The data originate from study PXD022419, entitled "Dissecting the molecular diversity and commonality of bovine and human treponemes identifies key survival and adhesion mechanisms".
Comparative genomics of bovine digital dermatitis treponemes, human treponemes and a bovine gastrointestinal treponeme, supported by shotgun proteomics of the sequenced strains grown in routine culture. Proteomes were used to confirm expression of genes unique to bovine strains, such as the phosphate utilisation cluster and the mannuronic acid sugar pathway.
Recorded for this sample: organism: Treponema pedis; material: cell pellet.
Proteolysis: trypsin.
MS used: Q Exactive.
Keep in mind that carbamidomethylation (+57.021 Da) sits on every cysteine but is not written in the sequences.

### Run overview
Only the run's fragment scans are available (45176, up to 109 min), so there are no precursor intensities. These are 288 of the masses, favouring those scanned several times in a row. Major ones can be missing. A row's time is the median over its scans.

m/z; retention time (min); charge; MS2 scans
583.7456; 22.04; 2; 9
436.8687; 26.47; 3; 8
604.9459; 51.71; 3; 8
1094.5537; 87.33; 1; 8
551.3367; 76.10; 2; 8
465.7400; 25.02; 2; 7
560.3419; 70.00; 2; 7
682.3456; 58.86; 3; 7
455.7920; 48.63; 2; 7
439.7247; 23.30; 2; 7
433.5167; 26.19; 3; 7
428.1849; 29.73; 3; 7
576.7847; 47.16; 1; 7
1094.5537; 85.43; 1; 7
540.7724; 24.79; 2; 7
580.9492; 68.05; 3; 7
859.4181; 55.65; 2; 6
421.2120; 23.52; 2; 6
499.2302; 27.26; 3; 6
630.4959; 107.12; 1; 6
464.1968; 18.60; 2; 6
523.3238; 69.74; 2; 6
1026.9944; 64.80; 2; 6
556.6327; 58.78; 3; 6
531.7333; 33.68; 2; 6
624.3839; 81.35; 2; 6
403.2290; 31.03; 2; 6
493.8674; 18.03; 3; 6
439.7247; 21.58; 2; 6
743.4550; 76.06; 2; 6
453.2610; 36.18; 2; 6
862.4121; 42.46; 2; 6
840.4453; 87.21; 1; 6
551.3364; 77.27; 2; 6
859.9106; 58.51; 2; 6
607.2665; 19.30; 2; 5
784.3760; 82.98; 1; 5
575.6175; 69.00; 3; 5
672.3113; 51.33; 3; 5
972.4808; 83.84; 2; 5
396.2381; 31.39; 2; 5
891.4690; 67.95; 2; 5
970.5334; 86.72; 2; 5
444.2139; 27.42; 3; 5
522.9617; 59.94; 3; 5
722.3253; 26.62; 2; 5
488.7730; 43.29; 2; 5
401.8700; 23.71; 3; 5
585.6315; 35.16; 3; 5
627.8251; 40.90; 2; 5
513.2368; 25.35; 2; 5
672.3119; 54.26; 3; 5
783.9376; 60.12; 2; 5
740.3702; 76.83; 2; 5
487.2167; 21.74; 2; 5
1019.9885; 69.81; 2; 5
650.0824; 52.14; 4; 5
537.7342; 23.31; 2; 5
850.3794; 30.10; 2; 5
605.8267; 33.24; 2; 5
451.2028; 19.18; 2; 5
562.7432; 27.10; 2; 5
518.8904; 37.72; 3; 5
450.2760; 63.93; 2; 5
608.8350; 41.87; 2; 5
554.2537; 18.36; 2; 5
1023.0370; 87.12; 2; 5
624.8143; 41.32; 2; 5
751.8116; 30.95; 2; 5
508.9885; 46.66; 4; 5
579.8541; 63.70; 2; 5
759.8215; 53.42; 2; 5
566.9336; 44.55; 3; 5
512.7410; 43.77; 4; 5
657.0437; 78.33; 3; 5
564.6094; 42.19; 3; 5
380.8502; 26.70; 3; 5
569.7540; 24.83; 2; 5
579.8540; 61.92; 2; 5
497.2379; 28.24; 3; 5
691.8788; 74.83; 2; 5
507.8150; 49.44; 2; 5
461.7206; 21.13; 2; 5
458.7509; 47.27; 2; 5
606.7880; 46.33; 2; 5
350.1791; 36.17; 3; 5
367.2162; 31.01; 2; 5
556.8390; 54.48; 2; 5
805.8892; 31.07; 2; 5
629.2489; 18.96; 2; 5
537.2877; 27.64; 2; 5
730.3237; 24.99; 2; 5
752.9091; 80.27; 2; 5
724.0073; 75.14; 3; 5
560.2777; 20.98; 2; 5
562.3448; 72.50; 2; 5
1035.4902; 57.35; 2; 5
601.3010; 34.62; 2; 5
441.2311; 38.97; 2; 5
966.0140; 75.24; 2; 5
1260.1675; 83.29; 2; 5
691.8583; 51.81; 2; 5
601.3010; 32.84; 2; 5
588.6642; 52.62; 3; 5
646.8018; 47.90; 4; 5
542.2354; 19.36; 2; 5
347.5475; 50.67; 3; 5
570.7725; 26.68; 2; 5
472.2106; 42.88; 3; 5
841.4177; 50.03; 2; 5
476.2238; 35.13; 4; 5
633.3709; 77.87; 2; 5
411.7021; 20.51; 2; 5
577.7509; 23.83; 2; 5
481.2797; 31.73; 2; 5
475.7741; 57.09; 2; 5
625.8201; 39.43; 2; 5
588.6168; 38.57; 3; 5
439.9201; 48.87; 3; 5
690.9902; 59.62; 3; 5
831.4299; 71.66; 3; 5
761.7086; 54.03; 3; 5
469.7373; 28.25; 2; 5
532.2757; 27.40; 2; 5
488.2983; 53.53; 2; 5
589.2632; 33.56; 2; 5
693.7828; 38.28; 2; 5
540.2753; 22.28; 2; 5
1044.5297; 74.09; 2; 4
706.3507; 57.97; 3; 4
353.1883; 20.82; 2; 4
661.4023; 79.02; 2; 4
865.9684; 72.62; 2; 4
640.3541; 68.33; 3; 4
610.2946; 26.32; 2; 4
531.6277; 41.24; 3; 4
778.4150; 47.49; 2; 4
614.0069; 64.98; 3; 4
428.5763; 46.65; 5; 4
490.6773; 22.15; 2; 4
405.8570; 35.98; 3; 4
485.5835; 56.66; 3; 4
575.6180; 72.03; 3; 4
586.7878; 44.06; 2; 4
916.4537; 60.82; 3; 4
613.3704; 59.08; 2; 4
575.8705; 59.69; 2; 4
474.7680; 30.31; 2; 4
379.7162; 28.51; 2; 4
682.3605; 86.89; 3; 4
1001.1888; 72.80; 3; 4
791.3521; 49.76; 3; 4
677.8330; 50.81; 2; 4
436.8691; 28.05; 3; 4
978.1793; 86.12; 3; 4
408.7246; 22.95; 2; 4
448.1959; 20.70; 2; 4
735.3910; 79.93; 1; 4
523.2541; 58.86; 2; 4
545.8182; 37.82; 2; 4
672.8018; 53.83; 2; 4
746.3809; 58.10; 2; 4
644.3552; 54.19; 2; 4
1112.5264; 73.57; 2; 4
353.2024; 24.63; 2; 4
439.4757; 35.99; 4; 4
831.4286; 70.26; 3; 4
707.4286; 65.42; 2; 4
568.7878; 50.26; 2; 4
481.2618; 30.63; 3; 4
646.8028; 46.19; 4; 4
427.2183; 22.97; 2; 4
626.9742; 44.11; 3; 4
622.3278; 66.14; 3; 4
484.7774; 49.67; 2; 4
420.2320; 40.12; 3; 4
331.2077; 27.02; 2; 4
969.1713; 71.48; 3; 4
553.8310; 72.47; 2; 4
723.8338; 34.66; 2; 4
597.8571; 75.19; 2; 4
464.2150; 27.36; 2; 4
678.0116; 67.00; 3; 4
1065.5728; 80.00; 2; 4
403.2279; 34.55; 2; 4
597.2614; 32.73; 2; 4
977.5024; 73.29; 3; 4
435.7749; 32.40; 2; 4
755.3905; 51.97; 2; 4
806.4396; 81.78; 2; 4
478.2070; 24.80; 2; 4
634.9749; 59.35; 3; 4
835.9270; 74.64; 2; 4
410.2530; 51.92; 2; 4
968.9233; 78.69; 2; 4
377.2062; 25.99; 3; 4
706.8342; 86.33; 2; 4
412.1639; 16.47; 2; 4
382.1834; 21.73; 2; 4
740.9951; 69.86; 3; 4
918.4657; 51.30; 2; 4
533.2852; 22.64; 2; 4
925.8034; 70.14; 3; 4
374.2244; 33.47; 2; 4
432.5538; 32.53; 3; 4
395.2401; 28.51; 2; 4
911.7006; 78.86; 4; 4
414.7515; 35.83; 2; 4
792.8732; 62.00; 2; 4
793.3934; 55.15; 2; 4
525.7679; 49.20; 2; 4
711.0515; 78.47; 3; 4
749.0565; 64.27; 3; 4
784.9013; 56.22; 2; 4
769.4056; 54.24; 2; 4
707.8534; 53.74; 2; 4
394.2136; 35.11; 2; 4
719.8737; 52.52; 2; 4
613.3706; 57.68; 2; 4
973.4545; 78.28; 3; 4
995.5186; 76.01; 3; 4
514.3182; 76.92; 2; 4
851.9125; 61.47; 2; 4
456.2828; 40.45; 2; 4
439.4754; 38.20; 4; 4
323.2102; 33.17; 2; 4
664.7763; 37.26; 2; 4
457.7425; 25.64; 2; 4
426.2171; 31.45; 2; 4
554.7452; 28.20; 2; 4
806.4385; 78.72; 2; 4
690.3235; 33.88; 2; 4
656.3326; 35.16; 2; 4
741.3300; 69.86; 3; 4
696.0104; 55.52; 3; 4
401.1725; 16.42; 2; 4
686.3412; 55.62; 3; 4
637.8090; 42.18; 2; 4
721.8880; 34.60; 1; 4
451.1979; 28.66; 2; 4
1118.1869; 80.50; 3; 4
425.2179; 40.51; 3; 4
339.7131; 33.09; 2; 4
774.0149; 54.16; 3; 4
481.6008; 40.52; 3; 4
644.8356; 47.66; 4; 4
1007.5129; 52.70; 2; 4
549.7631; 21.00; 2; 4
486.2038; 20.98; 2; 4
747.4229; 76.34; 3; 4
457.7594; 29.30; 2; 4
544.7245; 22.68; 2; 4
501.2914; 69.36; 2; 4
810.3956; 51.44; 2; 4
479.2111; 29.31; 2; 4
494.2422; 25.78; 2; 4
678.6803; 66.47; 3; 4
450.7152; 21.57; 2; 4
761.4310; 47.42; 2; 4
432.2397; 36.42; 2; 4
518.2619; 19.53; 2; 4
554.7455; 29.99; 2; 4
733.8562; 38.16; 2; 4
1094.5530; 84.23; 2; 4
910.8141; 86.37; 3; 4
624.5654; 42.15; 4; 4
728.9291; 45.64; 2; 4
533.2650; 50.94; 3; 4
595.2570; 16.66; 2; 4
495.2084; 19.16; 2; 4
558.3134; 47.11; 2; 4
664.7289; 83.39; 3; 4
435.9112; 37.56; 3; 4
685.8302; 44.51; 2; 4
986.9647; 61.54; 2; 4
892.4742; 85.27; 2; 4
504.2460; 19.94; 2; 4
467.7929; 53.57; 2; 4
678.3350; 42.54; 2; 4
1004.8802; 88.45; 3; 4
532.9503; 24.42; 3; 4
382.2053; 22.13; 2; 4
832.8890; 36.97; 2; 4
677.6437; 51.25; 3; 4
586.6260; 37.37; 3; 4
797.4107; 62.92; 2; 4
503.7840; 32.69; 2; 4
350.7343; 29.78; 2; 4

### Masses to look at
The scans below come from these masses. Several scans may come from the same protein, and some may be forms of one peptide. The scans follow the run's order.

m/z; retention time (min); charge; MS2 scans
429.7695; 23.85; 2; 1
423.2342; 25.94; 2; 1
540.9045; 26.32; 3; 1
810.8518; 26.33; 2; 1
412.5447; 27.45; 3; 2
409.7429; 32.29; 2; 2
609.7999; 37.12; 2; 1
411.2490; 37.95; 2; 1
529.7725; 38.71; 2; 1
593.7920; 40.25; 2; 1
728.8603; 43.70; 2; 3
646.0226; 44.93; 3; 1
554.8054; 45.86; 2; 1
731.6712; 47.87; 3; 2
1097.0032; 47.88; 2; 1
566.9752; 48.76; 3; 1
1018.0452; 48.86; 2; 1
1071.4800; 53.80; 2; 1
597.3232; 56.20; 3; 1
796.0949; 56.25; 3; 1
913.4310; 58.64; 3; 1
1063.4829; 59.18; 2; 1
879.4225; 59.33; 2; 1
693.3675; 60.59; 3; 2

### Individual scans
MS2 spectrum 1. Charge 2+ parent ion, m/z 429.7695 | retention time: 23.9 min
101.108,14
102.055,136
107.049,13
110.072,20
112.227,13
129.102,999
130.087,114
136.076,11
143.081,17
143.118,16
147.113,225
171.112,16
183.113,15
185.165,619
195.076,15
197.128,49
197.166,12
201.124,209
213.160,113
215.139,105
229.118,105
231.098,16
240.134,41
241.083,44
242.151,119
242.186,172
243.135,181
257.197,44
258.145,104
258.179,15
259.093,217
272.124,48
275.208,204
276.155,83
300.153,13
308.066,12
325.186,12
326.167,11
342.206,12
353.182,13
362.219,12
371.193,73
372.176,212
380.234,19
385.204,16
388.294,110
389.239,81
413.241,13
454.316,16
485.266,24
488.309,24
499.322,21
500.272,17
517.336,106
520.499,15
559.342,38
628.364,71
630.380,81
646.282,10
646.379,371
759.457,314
Explained peaks: 101.108 immonium K, 102.055 immonium E, 129.102 y1-H2O, 130.087 y1-NH3, 147.113 y1, 185.165 a2, 213.160 b2, 257.197 y2-H2O, 258.179 y2-NH3, 275.208 y2, 342.206 b3, 372.176 int. LEE, 380.234 y6²⁺, 388.294 y3, 499.322 y4-H2O, 500.272 int. EELK, 517.336 y4, 628.364 y5-H2O, 646.379 y5, 759.457 y6
Possible sequences:
  VLEELKK (prob. 0.99)
Protein: Oligopeptidase F (pepF, S5ZZB5, Treponema pedis)

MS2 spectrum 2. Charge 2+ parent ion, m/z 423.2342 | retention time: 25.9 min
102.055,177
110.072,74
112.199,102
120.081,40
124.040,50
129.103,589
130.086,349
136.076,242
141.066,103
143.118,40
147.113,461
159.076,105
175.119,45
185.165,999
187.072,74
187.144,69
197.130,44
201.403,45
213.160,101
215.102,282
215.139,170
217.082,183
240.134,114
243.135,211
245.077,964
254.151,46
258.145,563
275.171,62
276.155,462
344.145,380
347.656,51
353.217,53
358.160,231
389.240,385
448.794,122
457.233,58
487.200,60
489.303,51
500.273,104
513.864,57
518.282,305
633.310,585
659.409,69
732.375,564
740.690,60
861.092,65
Explained peaks: 102.055 immonium E, 129.103 y1-H2O, 130.086 y1-NH3, 147.113 y1, 185.165 a2, 213.160 b2, 215.102 int. VD, 215.139 int. EL-CO, 217.082 int. DE-CO, 243.135 int. EL, 245.077 int. DE, 258.145 y2-H2O, 276.155 y2, 344.145 int. VDE, 358.160 int. DEL, 389.240 y3, 457.233 b4, 487.200 int. DELE, 500.273 y4-H2O, 518.282 y4, 633.310 y5, 732.375 y6
Possible sequences:
  IVDELEK (prob. 0.99)
Protein: Oligopeptidase F (pepF, S5ZZB5, Treponema pedis)

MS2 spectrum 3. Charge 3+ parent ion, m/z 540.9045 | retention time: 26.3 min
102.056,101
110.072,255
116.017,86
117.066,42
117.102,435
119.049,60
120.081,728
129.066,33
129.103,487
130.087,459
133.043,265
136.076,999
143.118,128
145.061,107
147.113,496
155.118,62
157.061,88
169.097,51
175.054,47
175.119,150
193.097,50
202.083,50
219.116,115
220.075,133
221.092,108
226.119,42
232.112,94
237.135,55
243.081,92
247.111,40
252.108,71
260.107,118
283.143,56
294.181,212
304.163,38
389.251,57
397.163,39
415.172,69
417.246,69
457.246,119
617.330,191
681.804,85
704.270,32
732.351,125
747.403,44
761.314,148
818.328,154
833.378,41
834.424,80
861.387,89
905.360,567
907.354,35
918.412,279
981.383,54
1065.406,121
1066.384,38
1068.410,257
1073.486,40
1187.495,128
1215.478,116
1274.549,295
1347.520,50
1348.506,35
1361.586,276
Explained peaks: 102.056 immonium E, 120.081 immonium F, 129.103 y1-H2O, 130.087 y1-NH3, 133.043 immonium C(cam), 136.076 immonium Y, 147.113 y1, 202.083 int. SGG, 232.112 a2, 260.107 b2, 294.181 y2, 457.246 y3, 761.314 y13²⁺, 1073.486 y8, 1274.549 y11, 1361.586 y12
Possible sequences:
  VCSGGSSEREDYFK (prob. 0.99)
Protein: Oligopeptidase F (pepF, S5ZZB5, Treponema pedis)

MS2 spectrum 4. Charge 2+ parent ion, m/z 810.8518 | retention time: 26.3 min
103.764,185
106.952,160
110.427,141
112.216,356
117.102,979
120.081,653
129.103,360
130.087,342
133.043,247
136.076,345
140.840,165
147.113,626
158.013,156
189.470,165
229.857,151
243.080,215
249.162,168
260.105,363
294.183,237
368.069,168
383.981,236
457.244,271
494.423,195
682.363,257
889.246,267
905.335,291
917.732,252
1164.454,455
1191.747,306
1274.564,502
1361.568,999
The same neutral mass as scan 3, at another charge and at about the same time. Recurring here: that scan's b2, y1, y2, y3 and y11.
Explained peaks: 120.081 immonium F, 129.103 y1-H2O, 130.087 y1-NH3, 133.043 immonium C(cam), 136.076 immonium Y, 147.113 y1, 260.105 b2, 294.183 y2, 457.244 y3, 1164.454 b11, 1274.564 y11
Possible sequences:
  VCSGGSSEREDYFK (prob. 0.90)
Protein: Oligopeptidase F (pepF, S5ZZB5, Treponema pedis)

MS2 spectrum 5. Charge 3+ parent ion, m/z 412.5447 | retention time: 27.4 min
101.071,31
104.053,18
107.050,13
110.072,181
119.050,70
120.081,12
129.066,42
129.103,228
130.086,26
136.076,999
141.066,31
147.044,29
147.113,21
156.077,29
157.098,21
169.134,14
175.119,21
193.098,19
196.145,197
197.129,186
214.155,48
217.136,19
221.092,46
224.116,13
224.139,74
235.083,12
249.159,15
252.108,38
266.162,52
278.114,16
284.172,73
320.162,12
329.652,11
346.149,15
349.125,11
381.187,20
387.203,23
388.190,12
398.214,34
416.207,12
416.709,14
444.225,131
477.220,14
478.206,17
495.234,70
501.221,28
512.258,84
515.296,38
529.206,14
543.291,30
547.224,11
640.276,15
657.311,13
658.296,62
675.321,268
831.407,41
Explained peaks: 101.071 a1, 110.072 immonium H, 129.103 y1-H2O, 130.086 y1-NH3, 136.076 immonium Y, 147.113 y1, 157.098 int. GV, 193.098 int. YG-CO, 214.155 a2, 221.092 int. YG, 224.116 int. NH-CO, 224.139 b2-H2O, 252.108 int. NH, 266.162 y2-H2O, 278.114 int. YN, 284.172 y2, 320.162 int. YGV, 329.652 y5-NH3²⁺, 381.187 y3-NH3, 387.203 b3-H2O, 388.190 b3-NH3, 398.214 y3, 416.207 y7²⁺, 444.225 b4-H2O, 495.234 y4-NH3, 512.258 y4, 543.291 b5-H2O, 658.296 y5-NH3, 675.321 y5, 831.407 y7
Possible sequences:
  QLYGVYNNHK (prob. 0.99)
Protein: Oligopeptidase F (pepF, S5ZZB5, Treponema pedis)

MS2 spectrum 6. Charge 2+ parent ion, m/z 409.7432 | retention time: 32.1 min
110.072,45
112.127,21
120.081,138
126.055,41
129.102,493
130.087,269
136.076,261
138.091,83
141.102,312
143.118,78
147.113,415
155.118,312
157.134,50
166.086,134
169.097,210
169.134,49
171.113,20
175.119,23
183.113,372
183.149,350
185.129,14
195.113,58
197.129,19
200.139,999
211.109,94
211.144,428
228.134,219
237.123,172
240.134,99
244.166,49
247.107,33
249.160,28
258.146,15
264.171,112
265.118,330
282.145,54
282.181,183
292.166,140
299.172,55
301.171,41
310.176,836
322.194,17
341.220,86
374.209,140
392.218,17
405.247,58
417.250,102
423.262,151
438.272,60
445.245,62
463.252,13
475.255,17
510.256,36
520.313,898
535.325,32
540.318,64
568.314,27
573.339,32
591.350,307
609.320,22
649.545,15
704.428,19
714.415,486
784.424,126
Explained peaks: 129.102 y1-H2O, 130.087 y1-NH3, 136.076 immonium Y, 141.102 int. AP-CO, 147.113 y1, 157.134 int. LA-CO, 169.097 int. AP, 183.149 int. PL-CO, 185.129 int. LA, 200.139 a2, 211.109 b2-NH3, 211.144 int. PL, 228.134 b2, 282.145 b3-NH3, 282.181 int. LAP, 292.166 y2-H2O, 299.172 b3, 310.176 y2, 374.209 int. PLY, 405.247 y3-H2O, 423.262 y3, 445.245 int. APLY, 520.313 y4, 591.350 y5, 704.428 y6
Possible sequences:
  NLAPLYK (prob. 0.99)
Protein: Oligopeptidase F (pepF, S5ZZB5, Treponema pedis)

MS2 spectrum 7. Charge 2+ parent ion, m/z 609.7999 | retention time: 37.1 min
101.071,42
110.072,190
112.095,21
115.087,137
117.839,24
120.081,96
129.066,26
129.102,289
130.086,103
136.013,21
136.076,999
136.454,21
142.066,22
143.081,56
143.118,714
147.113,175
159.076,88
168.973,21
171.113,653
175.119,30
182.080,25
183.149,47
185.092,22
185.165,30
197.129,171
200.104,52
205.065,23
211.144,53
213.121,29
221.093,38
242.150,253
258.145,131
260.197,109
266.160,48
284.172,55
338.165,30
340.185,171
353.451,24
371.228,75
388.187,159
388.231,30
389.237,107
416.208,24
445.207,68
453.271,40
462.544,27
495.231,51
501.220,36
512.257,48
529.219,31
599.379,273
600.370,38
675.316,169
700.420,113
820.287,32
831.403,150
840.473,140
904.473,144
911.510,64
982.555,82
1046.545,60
Compared with scan 5, this peptide measures about 17.03 Da lighter. The peaks in common include scan 5's y1, y2, y4, y5, y7 and y7²⁺.
Explained peaks: 101.071 immonium Q, 110.072 immonium H, 129.102 y1-H2O, 130.086 y1-NH3, 136.076 immonium Y, 147.113 y1, 197.129 a2, 266.160 y2-H2O, 284.172 y2, 338.165 y5²⁺, 388.187 b3, 416.208 y7²⁺, 445.207 b4, 495.231 y4-NH3, 512.257 y4, 675.316 y5, 831.403 y7
Possible sequences:
  [Gln->pyro-Glu]-QLYGVYNNHK (prob. 0.99)
Protein: Oligopeptidase F (pepF, S5ZZB5, Treponema pedis)
Probable second peptide in the scan: AVAAGM[Oxidation]TPLELK, 2+, precursor 608.84. Ions: 171.113 b2, 242.150 b3, 260.197 y2, 389.237 y3, 599.379 y5, 700.420 y6

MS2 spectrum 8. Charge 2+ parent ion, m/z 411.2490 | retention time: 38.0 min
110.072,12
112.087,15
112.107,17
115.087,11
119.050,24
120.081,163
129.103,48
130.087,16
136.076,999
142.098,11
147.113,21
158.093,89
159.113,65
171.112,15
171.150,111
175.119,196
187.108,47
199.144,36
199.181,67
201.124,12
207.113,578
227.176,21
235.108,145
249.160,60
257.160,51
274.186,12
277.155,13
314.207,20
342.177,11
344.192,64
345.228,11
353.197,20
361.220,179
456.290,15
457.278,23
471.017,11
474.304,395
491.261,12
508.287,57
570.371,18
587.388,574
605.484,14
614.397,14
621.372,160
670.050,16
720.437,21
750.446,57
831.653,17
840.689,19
Explained peaks: 112.087 immonium R-NH3, 136.076 immonium Y, 158.093 y1-NH3, 159.113 int. SV-CO, 175.119 y1, 187.108 int. SV, 199.181 int. LL-CO, 201.124 int. LS, 207.113 a2, 227.176 int. LL, 235.108 b2, 249.160 int. YL-CO, 257.160 y2-NH3, 274.186 y2, 277.155 int. YL, 314.207 int. LLS, 344.192 y3-NH3, 361.220 y3, 456.290 y4-H2O, 457.278 y4-NH3, 474.304 y4, 587.388 y5, 750.446 y6
Possible sequences:
  AYLLSVR (prob. 0.99)
Protein: Oligopeptidase F (pepF, S5ZZB5, Treponema pedis)

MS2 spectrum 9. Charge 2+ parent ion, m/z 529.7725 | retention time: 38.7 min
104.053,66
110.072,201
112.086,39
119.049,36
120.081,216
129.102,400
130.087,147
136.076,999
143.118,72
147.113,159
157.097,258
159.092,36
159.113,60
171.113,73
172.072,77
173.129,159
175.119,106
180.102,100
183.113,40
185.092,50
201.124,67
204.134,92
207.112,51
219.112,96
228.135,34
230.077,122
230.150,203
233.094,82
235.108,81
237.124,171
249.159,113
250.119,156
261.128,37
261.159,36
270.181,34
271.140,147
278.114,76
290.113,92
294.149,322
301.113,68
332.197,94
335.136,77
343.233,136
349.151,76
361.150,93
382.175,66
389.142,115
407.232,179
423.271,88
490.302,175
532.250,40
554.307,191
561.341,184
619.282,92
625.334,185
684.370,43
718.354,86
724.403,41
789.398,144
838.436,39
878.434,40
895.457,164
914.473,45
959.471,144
Explained peaks: 104.053 immonium M, 120.081 immonium F, 129.102 a2, 130.087 y1-NH3, 136.076 immonium Y, 147.113 y1, 157.097 b2, 172.072 int. GN, 207.112 int. YA-CO, 219.112 int. AF, 230.150 y2-CH4SO, 235.108 int. YA, 250.119 int. NY-CO, 261.128 int. LM[Oxidation], 261.159 int. FL, 271.140 b3, 278.114 int. NY, 294.149 y2, 332.197 int. AFL, 335.136 int. GNY, 343.233 y3-CH4SO, 349.151 int. NYA, 382.175 int. YAF, 407.232 y3, 490.302 y4-CH4SO, 554.307 y4, 561.341 y5-CH4SO, 625.334 y5, 724.403 y6-CH4SO, 959.471 y8
Possible sequences:
  VGNYAFLM[Oxidation]K (prob. 0.99)
Protein: Oligopeptidase F (pepF, S5ZZB5, Treponema pedis)

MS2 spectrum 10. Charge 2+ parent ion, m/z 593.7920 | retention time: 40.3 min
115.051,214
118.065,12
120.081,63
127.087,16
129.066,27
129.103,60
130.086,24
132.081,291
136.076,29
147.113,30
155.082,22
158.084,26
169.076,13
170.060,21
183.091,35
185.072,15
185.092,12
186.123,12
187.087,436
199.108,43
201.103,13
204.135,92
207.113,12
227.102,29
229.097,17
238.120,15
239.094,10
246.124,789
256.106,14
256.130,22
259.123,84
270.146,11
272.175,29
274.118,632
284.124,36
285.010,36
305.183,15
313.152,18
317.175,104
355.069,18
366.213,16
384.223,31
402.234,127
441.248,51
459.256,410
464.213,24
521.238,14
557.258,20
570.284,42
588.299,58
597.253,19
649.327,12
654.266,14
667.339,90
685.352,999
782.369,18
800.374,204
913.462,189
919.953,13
Explained peaks: 127.087 int. GP-CO, 129.103 y1-H2O, 130.086 y1-NH3, 147.113 y1, 155.082 int. GP, 186.123 y2-H2O, 199.108 int. PT, 204.135 y2, 227.102 int. PE, 238.120 int. GPT-H2O, 246.124 a2, 256.106 b2-H2O, 256.130 int. GPT, 274.118 b2, 284.124 int. PEG, 305.183 y3, 313.152 int. GPTG, 384.223 y4-H2O, 402.234 y4, 441.248 y5-H2O, 459.256 y5, 570.284 y6-H2O, 588.299 y6, 667.339 y7-H2O, 685.352 y7, 782.369 y8-H2O, 800.374 y8, 913.462 y9
Possible sequences:
  SWIDPEGPTGK (prob. 0.99)
Protein: Oligopeptidase F (pepF, S5ZZB5, Treponema pedis)

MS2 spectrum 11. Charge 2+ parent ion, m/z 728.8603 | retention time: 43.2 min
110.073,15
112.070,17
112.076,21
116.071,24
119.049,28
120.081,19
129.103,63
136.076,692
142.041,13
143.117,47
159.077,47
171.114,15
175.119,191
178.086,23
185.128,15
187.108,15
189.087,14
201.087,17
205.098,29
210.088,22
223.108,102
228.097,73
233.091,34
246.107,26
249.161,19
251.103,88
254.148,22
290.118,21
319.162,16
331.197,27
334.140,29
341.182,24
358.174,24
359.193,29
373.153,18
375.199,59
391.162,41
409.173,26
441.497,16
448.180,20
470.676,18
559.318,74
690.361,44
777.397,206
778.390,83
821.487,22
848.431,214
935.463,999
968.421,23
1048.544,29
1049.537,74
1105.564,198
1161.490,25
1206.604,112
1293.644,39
Explained peaks: 136.076 immonium Y, 143.117 int. GI-CO, 159.077 int. TG, 171.114 int. GI, 175.119 y1, 185.128 int. AL, 189.087 int. ST, 201.087 int. AE, 223.108 a2, 228.097 int. STG-H2O, 233.091 b2-H2O, 246.107 int. STG, 251.103 b2, 290.118 int. ASM, 334.140 b3-H2O, 358.174 y3-NH3, 359.193 int. STGI, 375.199 y3, 391.162 b4-H2O, 409.173 b4, 559.318 y5, 690.361 y6, 777.397 y7, 848.431 y8, 935.463 y9, 1048.544 y10, 1105.564 y11, 1293.644 y13
Possible sequences:
  YSTGISASMALAER (prob. 0.99)
Protein: Oligopeptidase F (pepF, S5ZZB5, Treponema pedis)

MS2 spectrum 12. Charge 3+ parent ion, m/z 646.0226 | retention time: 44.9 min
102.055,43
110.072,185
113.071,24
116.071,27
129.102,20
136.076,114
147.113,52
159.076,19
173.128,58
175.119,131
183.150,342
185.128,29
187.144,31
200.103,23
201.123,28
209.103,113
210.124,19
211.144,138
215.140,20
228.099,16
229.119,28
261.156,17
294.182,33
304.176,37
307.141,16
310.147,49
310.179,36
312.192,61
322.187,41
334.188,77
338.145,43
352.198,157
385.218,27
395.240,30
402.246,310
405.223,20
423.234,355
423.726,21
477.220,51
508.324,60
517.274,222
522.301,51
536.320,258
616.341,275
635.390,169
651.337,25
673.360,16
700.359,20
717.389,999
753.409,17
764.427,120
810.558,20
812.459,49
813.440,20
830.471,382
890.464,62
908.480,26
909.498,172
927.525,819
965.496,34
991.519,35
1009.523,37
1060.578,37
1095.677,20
Explained peaks: 102.055 immonium E, 110.072 immonium H, 159.076 int. GT, 173.128 int. TV-CO, 175.119 y1, 183.150 int. PL-CO, 185.128 int. AL, 187.144 a2, 201.123 int. TV, 209.103 int. HA, 211.144 int. PL, 215.140 b2, 229.119 int. VE, 294.182 int. TPL-H2O, 312.192 int. TPL, 322.187 int. HAL, 334.188 b3-H2O, 352.198 b3, 385.218 y3-NH3, 395.240 a4, 402.246 y3, 405.223 b4-H2O, 423.234 b4, 508.324 a5, 517.274 y4, 536.320 b5, 616.341 y5, 635.390 b6, 651.337 y12²⁺, 700.359 y6-NH3, 717.389 y6, 764.427 b7, 812.459 y7-H2O, 813.440 y7-NH3, 830.471 y7, 890.464 b9-H2O, 908.480 b9, 927.525 y8, 991.519 b10-H2O, 1009.523 b10
Possible sequences:
  ITHALVESGTPLTVDNLR (prob. 0.99)
Protein: Oligopeptidase F (pepF, S5ZZB5, Treponema pedis)

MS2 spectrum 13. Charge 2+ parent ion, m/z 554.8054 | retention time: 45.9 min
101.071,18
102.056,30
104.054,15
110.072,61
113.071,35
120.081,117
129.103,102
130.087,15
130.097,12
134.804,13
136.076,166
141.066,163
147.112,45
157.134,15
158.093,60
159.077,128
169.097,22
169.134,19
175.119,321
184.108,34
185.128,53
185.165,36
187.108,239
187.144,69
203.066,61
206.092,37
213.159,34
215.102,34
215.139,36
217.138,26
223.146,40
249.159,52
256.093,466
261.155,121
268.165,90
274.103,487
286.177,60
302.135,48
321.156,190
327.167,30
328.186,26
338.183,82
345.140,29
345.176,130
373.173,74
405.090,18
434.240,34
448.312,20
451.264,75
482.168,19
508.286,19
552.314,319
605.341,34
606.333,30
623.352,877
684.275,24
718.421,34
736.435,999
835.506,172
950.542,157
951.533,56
Explained peaks: 136.076 immonium Y, 141.066 b2-H2O, 157.134 int. LA-CO, 158.093 y1-NH3, 159.077 b2, 175.119 y1, 185.128 int. LA, 185.165 int. VL-CO, 187.108 int. DV-CO, 187.144 int. TL-CO, 203.066 int. SD, 213.159 int. VL, 215.102 int. DV, 215.139 int. TL, 256.093 b3-H2O, 268.165 int. LAT-H2O, 274.103 b3, 286.177 int. LAT, 302.135 int. SDV, 321.156 y2-NH3, 328.186 int. DVL, 338.183 y2, 345.176 a4, 373.173 b4, 434.240 y3-NH3, 451.264 y3, 552.314 y4, 605.341 y5-H2O, 623.352 y5, 718.421 y6-H2O, 736.435 y6, 835.506 y7
Possible sequences:
  ASDVLATLYR (prob. 0.99)
Protein: Oligopeptidase F (pepF, S5ZZB5, Treponema pedis)

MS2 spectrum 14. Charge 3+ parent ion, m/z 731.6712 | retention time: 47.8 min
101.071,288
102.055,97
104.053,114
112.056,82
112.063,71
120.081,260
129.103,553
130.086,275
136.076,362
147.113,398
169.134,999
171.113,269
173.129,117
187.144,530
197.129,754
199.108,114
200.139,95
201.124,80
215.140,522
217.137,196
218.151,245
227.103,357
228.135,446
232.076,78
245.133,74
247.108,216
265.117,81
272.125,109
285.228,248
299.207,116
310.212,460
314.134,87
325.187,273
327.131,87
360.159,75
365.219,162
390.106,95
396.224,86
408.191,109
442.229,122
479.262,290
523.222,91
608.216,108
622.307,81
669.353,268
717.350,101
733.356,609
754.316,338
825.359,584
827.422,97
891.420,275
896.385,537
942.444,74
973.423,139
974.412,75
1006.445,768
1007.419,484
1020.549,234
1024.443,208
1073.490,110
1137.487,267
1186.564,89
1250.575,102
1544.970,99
Explained peaks: 101.071 immonium Q, 102.055 immonium E, 104.053 immonium M, 120.081 immonium F, 129.103 y1-H2O, 130.086 y1-NH3, 147.113 y1, 171.113 b2, 200.139 a3, 201.124 y2-NH3, 218.151 y2, 228.135 b3, 272.125 int. GVD, 314.134 int. SPE, 325.187 int. PVQ, 365.219 y3, 390.106 int. CDN, 396.224 int. PVQA, 442.229 b5, 479.262 y4, 754.316 y6, 825.359 y7, 896.385 y8, 973.423 b10, 1006.445 y9-H2O, 1007.419 y9-NH3, 1024.443 y9
Possible sequences:
  VAGVDMSSPEPVQAACDNFAK (prob. 0.99)
Protein: Oligopeptidase F (pepF, S5ZZB5, Treponema pedis)

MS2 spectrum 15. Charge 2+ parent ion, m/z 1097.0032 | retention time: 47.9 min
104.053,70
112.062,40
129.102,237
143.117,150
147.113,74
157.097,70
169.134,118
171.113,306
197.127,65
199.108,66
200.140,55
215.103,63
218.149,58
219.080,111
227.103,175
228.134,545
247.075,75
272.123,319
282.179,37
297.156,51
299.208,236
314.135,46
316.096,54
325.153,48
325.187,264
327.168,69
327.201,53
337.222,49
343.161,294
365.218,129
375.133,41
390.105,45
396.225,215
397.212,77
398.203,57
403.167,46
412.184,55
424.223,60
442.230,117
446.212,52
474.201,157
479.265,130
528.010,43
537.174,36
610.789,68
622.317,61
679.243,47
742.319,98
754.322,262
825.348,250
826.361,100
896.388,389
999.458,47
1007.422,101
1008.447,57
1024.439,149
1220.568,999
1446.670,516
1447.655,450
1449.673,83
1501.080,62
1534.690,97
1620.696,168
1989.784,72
Same neutral mass as scan 14, in a different charge state and at about the same time. Recurring here: scan 14's y1, y2, y3, y4, y6, y7, y8 and y9.
Explained peaks: 104.053 immonium M, 129.102 y1-H2O, 143.117 a2, 147.113 y1, 157.097 int. GV, 169.134 int. PV-CO, 171.113 b2, 197.127 int. PV, 199.108 int. PE-CO, 200.140 a3, 215.103 int. VD, 218.149 y2, 219.080 int. MS, 227.103 int. PE, 228.134 b3, 247.075 int. DM, 272.123 int. GVD, 299.208 a4, 314.135 int. SPE, 325.187 int. PVQ, 327.201 b4, 343.161 int. AGVD, 365.218 y3, 390.105 int. CDN, 396.225 int. PVQA, 403.167 int. GVDM, 424.223 b5-H2O, 442.230 b5, 479.265 y4, 537.174 int. CDNF, 610.789 y11²⁺, 622.317 int. PEPVQA, 754.322 y6, 825.348 y7, 896.388 y8, 1007.422 y9-NH3, 1024.439 y9, 1220.568 y11, 1446.670 y13
Possible sequences:
  VAGVDMSSPEPVQAACDNFAK (prob. 0.99)
Protein: Oligopeptidase F (pepF, S5ZZB5, Treponema pedis)

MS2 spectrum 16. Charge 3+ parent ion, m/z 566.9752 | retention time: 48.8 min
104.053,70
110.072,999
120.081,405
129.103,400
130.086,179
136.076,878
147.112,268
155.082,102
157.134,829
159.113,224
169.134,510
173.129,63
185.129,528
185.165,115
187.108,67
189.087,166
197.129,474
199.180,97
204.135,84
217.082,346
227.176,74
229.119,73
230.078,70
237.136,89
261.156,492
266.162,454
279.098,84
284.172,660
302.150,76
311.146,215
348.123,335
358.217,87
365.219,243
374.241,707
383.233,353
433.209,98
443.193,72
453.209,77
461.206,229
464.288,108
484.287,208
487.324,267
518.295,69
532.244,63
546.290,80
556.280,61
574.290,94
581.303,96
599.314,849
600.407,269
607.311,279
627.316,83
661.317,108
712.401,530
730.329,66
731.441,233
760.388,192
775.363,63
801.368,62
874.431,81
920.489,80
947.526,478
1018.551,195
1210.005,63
Explained peaks: 110.072 immonium H, 129.103 y1-H2O, 130.086 y1-NH3, 136.076 immonium Y, 147.112 y1, 159.113 int. VS-CO, 169.134 a2, 187.108 int. VS, 189.087 int. DT-CO, 197.129 b2, 199.180 int. LI-CO, 217.082 int. DT, 227.176 int. LI, 229.119 int. ID, 230.078 int. DN, 237.136 int. VH, 266.162 y2-H2O, 279.098 int. YD, 284.172 y2, 365.219 b4-H2O, 383.233 b4, 453.209 int. DTVH, 464.288 b5-H2O, 484.287 y4, 546.290 int. PVSVY, 581.303 y5-H2O, 599.314 y5, 661.317 int. PVSVYD, 712.401 y6, 760.388 b7, 874.431 b8
Possible sequences:
  VPVSVYDNLIDTVHK (prob. 0.99)
Protein: Oligopeptidase F (pepF, S5ZZB5, Treponema pedis)
Probable second peptide in the scan: LASEMLILGGK, 2+, precursor 566.33. Ions: 185.129 b2, 204.135 y2, 261.156 y3, 374.241 y4, 487.324 y5, 532.244 b5, 600.407 y6, 947.526 y9

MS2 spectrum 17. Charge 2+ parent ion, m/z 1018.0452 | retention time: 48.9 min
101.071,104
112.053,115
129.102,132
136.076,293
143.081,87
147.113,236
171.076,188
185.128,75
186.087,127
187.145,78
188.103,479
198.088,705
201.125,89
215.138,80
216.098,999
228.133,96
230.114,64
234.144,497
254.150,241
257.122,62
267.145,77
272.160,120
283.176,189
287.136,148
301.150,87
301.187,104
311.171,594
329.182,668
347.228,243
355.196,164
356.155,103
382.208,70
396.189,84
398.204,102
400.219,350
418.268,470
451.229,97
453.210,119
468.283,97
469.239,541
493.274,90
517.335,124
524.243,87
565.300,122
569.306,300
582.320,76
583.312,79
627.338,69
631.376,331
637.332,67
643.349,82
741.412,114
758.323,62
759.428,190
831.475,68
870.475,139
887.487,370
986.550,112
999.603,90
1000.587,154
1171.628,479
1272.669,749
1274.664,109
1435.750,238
Explained peaks: 101.071 immonium Q, 129.102 y1-H2O, 136.076 immonium Y, 147.113 y1, 185.128 int. IA, 186.087 int. GQ, 187.145 int. TI-CO, 188.103 a2, 198.088 b2-H2O, 201.125 int. SL, 215.138 int. TI, 216.098 b2, 228.133 int. QV, 234.144 y2, 254.150 int. IAS-H2O, 257.122 int. QQ, 272.160 int. IAS, 287.136 int. TGQ, 301.187 a3, 311.171 b3-H2O, 329.182 b3, 347.228 y3, 382.208 b4-H2O, 400.219 b4, 418.268 y4, 469.239 b5-H2O, 517.335 y5, 582.320 b6-H2O, 583.312 b6-NH3, 631.376 y6, 741.412 y7-H2O, 759.428 y7, 870.475 y8-NH3, 887.487 y8, 986.550 y9, 1171.628 y11, 1272.669 y12, 1435.750 y13
Possible sequences:
  NTIASLYTGQVQQNVALSK (prob. 0.99)
Protein: Oligopeptidase F (pepF, S5ZZB5, Treponema pedis)

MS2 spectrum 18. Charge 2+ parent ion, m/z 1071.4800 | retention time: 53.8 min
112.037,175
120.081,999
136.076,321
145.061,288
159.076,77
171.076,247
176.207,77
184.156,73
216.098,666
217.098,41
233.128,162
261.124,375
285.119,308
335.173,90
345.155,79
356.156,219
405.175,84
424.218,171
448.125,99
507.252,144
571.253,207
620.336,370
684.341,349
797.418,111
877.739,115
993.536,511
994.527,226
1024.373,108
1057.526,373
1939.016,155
Explained peaks: 120.081 immonium F, 136.076 immonium Y, 145.061 b2, 159.076 int. SA, 216.098 b3, 233.128 int. PY-CO, 261.124 int. PY, 345.155 b4-H2O, 424.218 y3, 507.252 y4-CH4SO, 571.253 y4, 620.336 y5-CH4SO, 684.341 y5, 797.418 y6, 993.536 y8-CH4SO, 1057.526 y8
Possible sequences:
  SGAFSAGGYDGDPYILM[Oxidation]NYK (prob. 0.90)
Protein: Oligopeptidase F (pepF, S5ZZB5, Treponema pedis)

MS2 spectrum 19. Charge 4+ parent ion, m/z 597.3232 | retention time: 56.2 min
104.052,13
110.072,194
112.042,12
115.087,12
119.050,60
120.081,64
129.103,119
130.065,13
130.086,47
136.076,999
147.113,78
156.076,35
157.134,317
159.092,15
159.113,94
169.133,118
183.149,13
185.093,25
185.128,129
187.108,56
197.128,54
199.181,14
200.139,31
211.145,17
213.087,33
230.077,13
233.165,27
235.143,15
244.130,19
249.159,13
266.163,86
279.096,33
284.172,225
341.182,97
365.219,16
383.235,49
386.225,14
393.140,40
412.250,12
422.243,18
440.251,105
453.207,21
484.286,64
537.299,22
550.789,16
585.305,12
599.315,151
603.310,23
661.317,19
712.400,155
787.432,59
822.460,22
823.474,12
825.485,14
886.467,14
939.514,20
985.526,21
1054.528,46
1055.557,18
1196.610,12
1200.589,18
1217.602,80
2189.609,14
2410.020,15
Relative to scan 16, the neutral mass is about 687.36 Da heavier. Shared peaks include that scan's y1, y2, y4, y5 and y6.
Explained peaks: 110.072 immonium H, 129.103 y1-H2O, 130.086 y1-NH3, 136.076 immonium Y, 147.113 y1, 157.134 a2, 159.113 int. VS-CO, 169.133 int. VP-CO, 185.093 int. PD-CO, 185.128 b2, 187.108 int. VS, 197.128 int. VP, 213.087 int. PD, 230.077 int. DN, 244.130 int. DK, 266.163 y2-H2O, 279.096 int. YD, 284.172 y2, 341.182 int. PDK, 383.235 y3, 393.140 int. YDN, 440.251 int. PDKV, 453.207 int. DTVH, 484.286 y4, 599.315 y5, 661.317 int. PVSVYD, 712.400 y6, 787.432 b7, 825.485 y7, 939.514 y8, 1200.589 y10-NH3, 1217.602 y10
Possible sequences:
  ALYPDKVPVSVYDNLIDTVHK (prob. 0.99)
Protein: Oligopeptidase F (pepF, S5ZZB5, Treponema pedis)

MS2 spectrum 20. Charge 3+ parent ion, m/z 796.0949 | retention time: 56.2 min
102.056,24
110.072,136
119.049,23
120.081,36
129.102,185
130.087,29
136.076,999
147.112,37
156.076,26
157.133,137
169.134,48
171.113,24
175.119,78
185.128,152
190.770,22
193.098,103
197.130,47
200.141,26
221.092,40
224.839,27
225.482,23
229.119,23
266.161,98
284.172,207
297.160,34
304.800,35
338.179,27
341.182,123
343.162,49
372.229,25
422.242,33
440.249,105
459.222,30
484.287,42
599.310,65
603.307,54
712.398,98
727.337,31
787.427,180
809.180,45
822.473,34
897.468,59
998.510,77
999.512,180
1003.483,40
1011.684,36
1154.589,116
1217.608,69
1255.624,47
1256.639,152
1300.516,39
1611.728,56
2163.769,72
The same neutral mass as scan 19, at another charge and at about the same time. The peaks in common include that scan's b2, b7, y1, y2, y4, y5, y6 and y10.
Explained peaks: 110.072 immonium H, 129.102 y1-H2O, 130.087 y1-NH3, 136.076 immonium Y, 147.112 y1, 157.133 a2, 169.134 int. VP-CO, 185.128 b2, 197.130 int. VP, 229.119 int. ID, 266.161 y2-H2O, 284.172 y2, 338.179 int. TVH, 341.182 int. PDK, 343.162 int. DNL, 440.249 int. PDKV, 484.287 y4, 599.310 y5, 712.398 y6, 787.427 b7, 1217.608 y10
Possible sequences:
  ALYPDKVPVSVYDNLIDTVHK (prob. 0.90)
Protein: Oligopeptidase F (pepF, S5ZZB5, Treponema pedis)

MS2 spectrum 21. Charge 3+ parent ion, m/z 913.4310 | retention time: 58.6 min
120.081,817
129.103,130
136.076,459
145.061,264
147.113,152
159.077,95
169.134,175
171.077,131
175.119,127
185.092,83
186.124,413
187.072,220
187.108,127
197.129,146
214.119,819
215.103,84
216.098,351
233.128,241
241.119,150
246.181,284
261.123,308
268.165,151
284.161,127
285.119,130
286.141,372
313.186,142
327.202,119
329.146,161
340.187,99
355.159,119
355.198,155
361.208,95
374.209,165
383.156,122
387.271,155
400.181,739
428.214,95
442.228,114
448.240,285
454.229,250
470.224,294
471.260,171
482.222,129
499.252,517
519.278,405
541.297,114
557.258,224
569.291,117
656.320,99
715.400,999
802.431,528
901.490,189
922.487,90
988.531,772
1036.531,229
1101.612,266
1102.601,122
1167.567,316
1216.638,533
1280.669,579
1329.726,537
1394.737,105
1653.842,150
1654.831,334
Against scan 18, the neutral mass is about 596.33 Da heavier. Recurring here: that scan's b2 and b3. Moved by the same mass: scan 18's y4 to 1167.567 (y9 here), y5 to 1280.669 (y10 here), y8 to 1653.842 (y13 here).
Explained peaks: 120.081 immonium F, 136.076 immonium Y, 145.061 b2, 175.119 y1, 216.098 b3, 374.209 int. PYI, 387.271 y3, 922.487 y7, 1036.531 y8, 1167.567 y9, 1280.669 y10, 1653.842 y13
Possible sequences:
  SGAFSAGGYDGDPYILMNYKEDVIR (prob. 0.90)
Protein: Oligopeptidase F (pepF, S5ZZB5, Treponema pedis)

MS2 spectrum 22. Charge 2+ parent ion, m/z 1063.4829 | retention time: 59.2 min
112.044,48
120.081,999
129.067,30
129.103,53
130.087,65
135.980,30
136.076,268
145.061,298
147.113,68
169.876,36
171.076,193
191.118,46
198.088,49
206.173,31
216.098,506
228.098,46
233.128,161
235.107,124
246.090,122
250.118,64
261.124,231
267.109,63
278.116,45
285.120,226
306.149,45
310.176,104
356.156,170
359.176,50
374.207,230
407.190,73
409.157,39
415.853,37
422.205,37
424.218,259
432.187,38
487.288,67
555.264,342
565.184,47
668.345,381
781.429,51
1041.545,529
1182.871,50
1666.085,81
Against scan 18, the neutral mass is about 15.99 Da lighter. Recurring here: scan 18's b2, b3 and y3. Shifted by that mass: scan 18's y4 to 555.264, y5 to 668.345, y6 to 781.429, y8 to 1041.545.
Explained peaks: 120.081 immonium F, 129.067 int. GA, 129.103 y1-H2O, 130.087 y1-NH3, 136.076 immonium Y, 145.061 b2, 147.113 y1, 198.088 b3-H2O, 216.098 b3, 233.128 int. PY-CO, 235.107 int. FS, 246.090 int. MN, 250.118 int. NY-CO, 261.124 int. PY, 278.116 int. NY, 310.176 y2, 359.176 int. LMN, 374.207 int. PYI, 407.190 y3-NH3, 409.157 int. MNY, 424.218 y3, 432.187 b5-H2O, 555.264 y4, 668.345 y5, 781.429 y6, 1041.545 y8
Possible sequences:
  SGAFSAGGYDGDPYILMNYK (prob. 0.90)
Protein: Oligopeptidase F (pepF, S5ZZB5, Treponema pedis)

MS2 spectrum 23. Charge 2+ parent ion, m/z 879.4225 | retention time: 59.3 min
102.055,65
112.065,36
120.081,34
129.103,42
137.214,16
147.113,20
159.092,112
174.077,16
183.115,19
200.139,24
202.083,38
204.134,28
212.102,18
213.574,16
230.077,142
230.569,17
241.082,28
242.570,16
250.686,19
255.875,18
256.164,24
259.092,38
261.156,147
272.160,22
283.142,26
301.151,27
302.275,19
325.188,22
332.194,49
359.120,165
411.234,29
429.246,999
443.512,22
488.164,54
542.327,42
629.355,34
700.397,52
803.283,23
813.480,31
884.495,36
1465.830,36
Explained peaks: 102.055 immonium E, 129.103 y1-H2O, 147.113 y1, 159.092 immonium W, 202.083 a2, 204.134 y2, 230.077 b2, 241.082 int. EE-H2O, 256.164 int. AAL, 259.092 int. EE, 261.156 y3, 272.160 int. LAS, 283.142 int. PAGG, 332.194 y4, 359.120 b3, 429.246 y5, 488.164 b4, 542.327 y6, 629.355 y7, 700.397 y8, 803.283 b6, 813.480 y9
Possible sequences:
  NDEEWEAALASIPAGGK (prob. 0.99)
Protein: Oligopeptidase F (pepF, S5ZZB5, Treponema pedis)

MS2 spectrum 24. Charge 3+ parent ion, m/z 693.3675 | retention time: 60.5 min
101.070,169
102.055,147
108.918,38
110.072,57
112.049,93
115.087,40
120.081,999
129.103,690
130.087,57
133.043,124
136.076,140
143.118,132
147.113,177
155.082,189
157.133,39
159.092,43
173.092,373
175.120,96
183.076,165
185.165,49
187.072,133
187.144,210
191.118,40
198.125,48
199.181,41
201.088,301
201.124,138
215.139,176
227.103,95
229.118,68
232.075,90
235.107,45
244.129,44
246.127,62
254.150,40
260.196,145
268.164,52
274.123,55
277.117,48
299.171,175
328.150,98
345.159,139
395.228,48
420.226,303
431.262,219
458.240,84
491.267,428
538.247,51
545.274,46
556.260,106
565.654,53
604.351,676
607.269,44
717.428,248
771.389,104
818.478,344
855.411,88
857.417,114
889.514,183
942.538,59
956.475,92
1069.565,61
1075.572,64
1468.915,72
Explained peaks: 102.055 a1, 120.081 immonium F, 129.103 y1-H2O, 130.087 y1-NH3, 133.043 immonium C(cam), 147.113 y1, 173.092 a2, 183.076 b2-H2O, 187.072 int. DA, 187.144 int. TI-CO, 201.088 b2, 201.124 int. ID-CO, 215.139 int. TI, 227.103 int. PE, 229.118 int. ID, 232.075 int. AC, 235.107 int. FS, 244.129 int. AAT, 246.127 int. CL-CO, 260.196 y2, 274.123 int. CL, 328.150 int. PET, 345.159 int. LAC, 420.226 y3, 458.240 int. LLAC, 491.267 y4, 545.274 b5-H2O, 556.260 int. PETID, 604.351 y5, 717.428 y6, 818.478 y7, 889.514 y8, 942.538 y9-H2O, 1075.572 y10
Possible sequences:
  EAFSKPETIDAATLLACLK (prob. 0.99)
Protein: Oligopeptidase F (pepF, S5ZZB5, Treponema pedis)

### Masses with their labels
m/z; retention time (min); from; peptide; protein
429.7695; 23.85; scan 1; VLEELKK; pepF
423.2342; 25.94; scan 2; IVDELEK; pepF
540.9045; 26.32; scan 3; VCSGGSSEREDYFK; pepF
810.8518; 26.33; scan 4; VCSGGSSEREDYFK; pepF
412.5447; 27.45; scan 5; QLYGVYNNHK; pepF
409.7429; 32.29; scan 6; NLAPLYK; pepF
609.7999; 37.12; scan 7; [Gln->pyro-Glu]-QLYGVYNNHK; pepF
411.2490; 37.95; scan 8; AYLLSVR; pepF
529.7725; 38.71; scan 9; VGNYAFLM[Oxidation]K; pepF
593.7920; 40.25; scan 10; SWIDPEGPTGK; pepF
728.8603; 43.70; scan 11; YSTGISASMALAER; pepF
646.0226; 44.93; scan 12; ITHALVESGTPLTVDNLR; pepF
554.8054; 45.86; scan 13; ASDVLATLYR; pepF
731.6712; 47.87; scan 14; VAGVDMSSPEPVQAACDNFAK; pepF
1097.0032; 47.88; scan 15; VAGVDMSSPEPVQAACDNFAK; pepF
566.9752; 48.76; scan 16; VPVSVYDNLIDTVHK; pepF
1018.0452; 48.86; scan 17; NTIASLYTGQVQQNVALSK; pepF
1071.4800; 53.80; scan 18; SGAFSAGGYDGDPYILM[Oxidation]NYK; pepF
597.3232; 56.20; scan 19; ALYPDKVPVSVYDNLIDTVHK; pepF
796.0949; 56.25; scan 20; ALYPDKVPVSVYDNLIDTVHK; pepF
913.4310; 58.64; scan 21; SGAFSAGGYDGDPYILMNYKEDVIR; pepF
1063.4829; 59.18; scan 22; SGAFSAGGYDGDPYILMNYK; pepF
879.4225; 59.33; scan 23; NDEEWEAALASIPAGGK; pepF
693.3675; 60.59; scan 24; EAFSKPETIDAATLLACLK; pepF

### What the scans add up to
- Scans 1, 2, 3, 4, 5, 6, 7, 8, 9, 10, 11, 12, 13, 14, 15, 16, 17, 18, 19, 20, 21, 22, 23 and 24: 19 peptides of Oligopeptidase F (pepF, S5ZZB5, Treponema pedis). These scans cover residues 26-42, 49-67, 79-87, 131-141, 228-256, 267-294, 368-392, 452-468, 478-495, 535-562 and 578-612 of its 612 residues.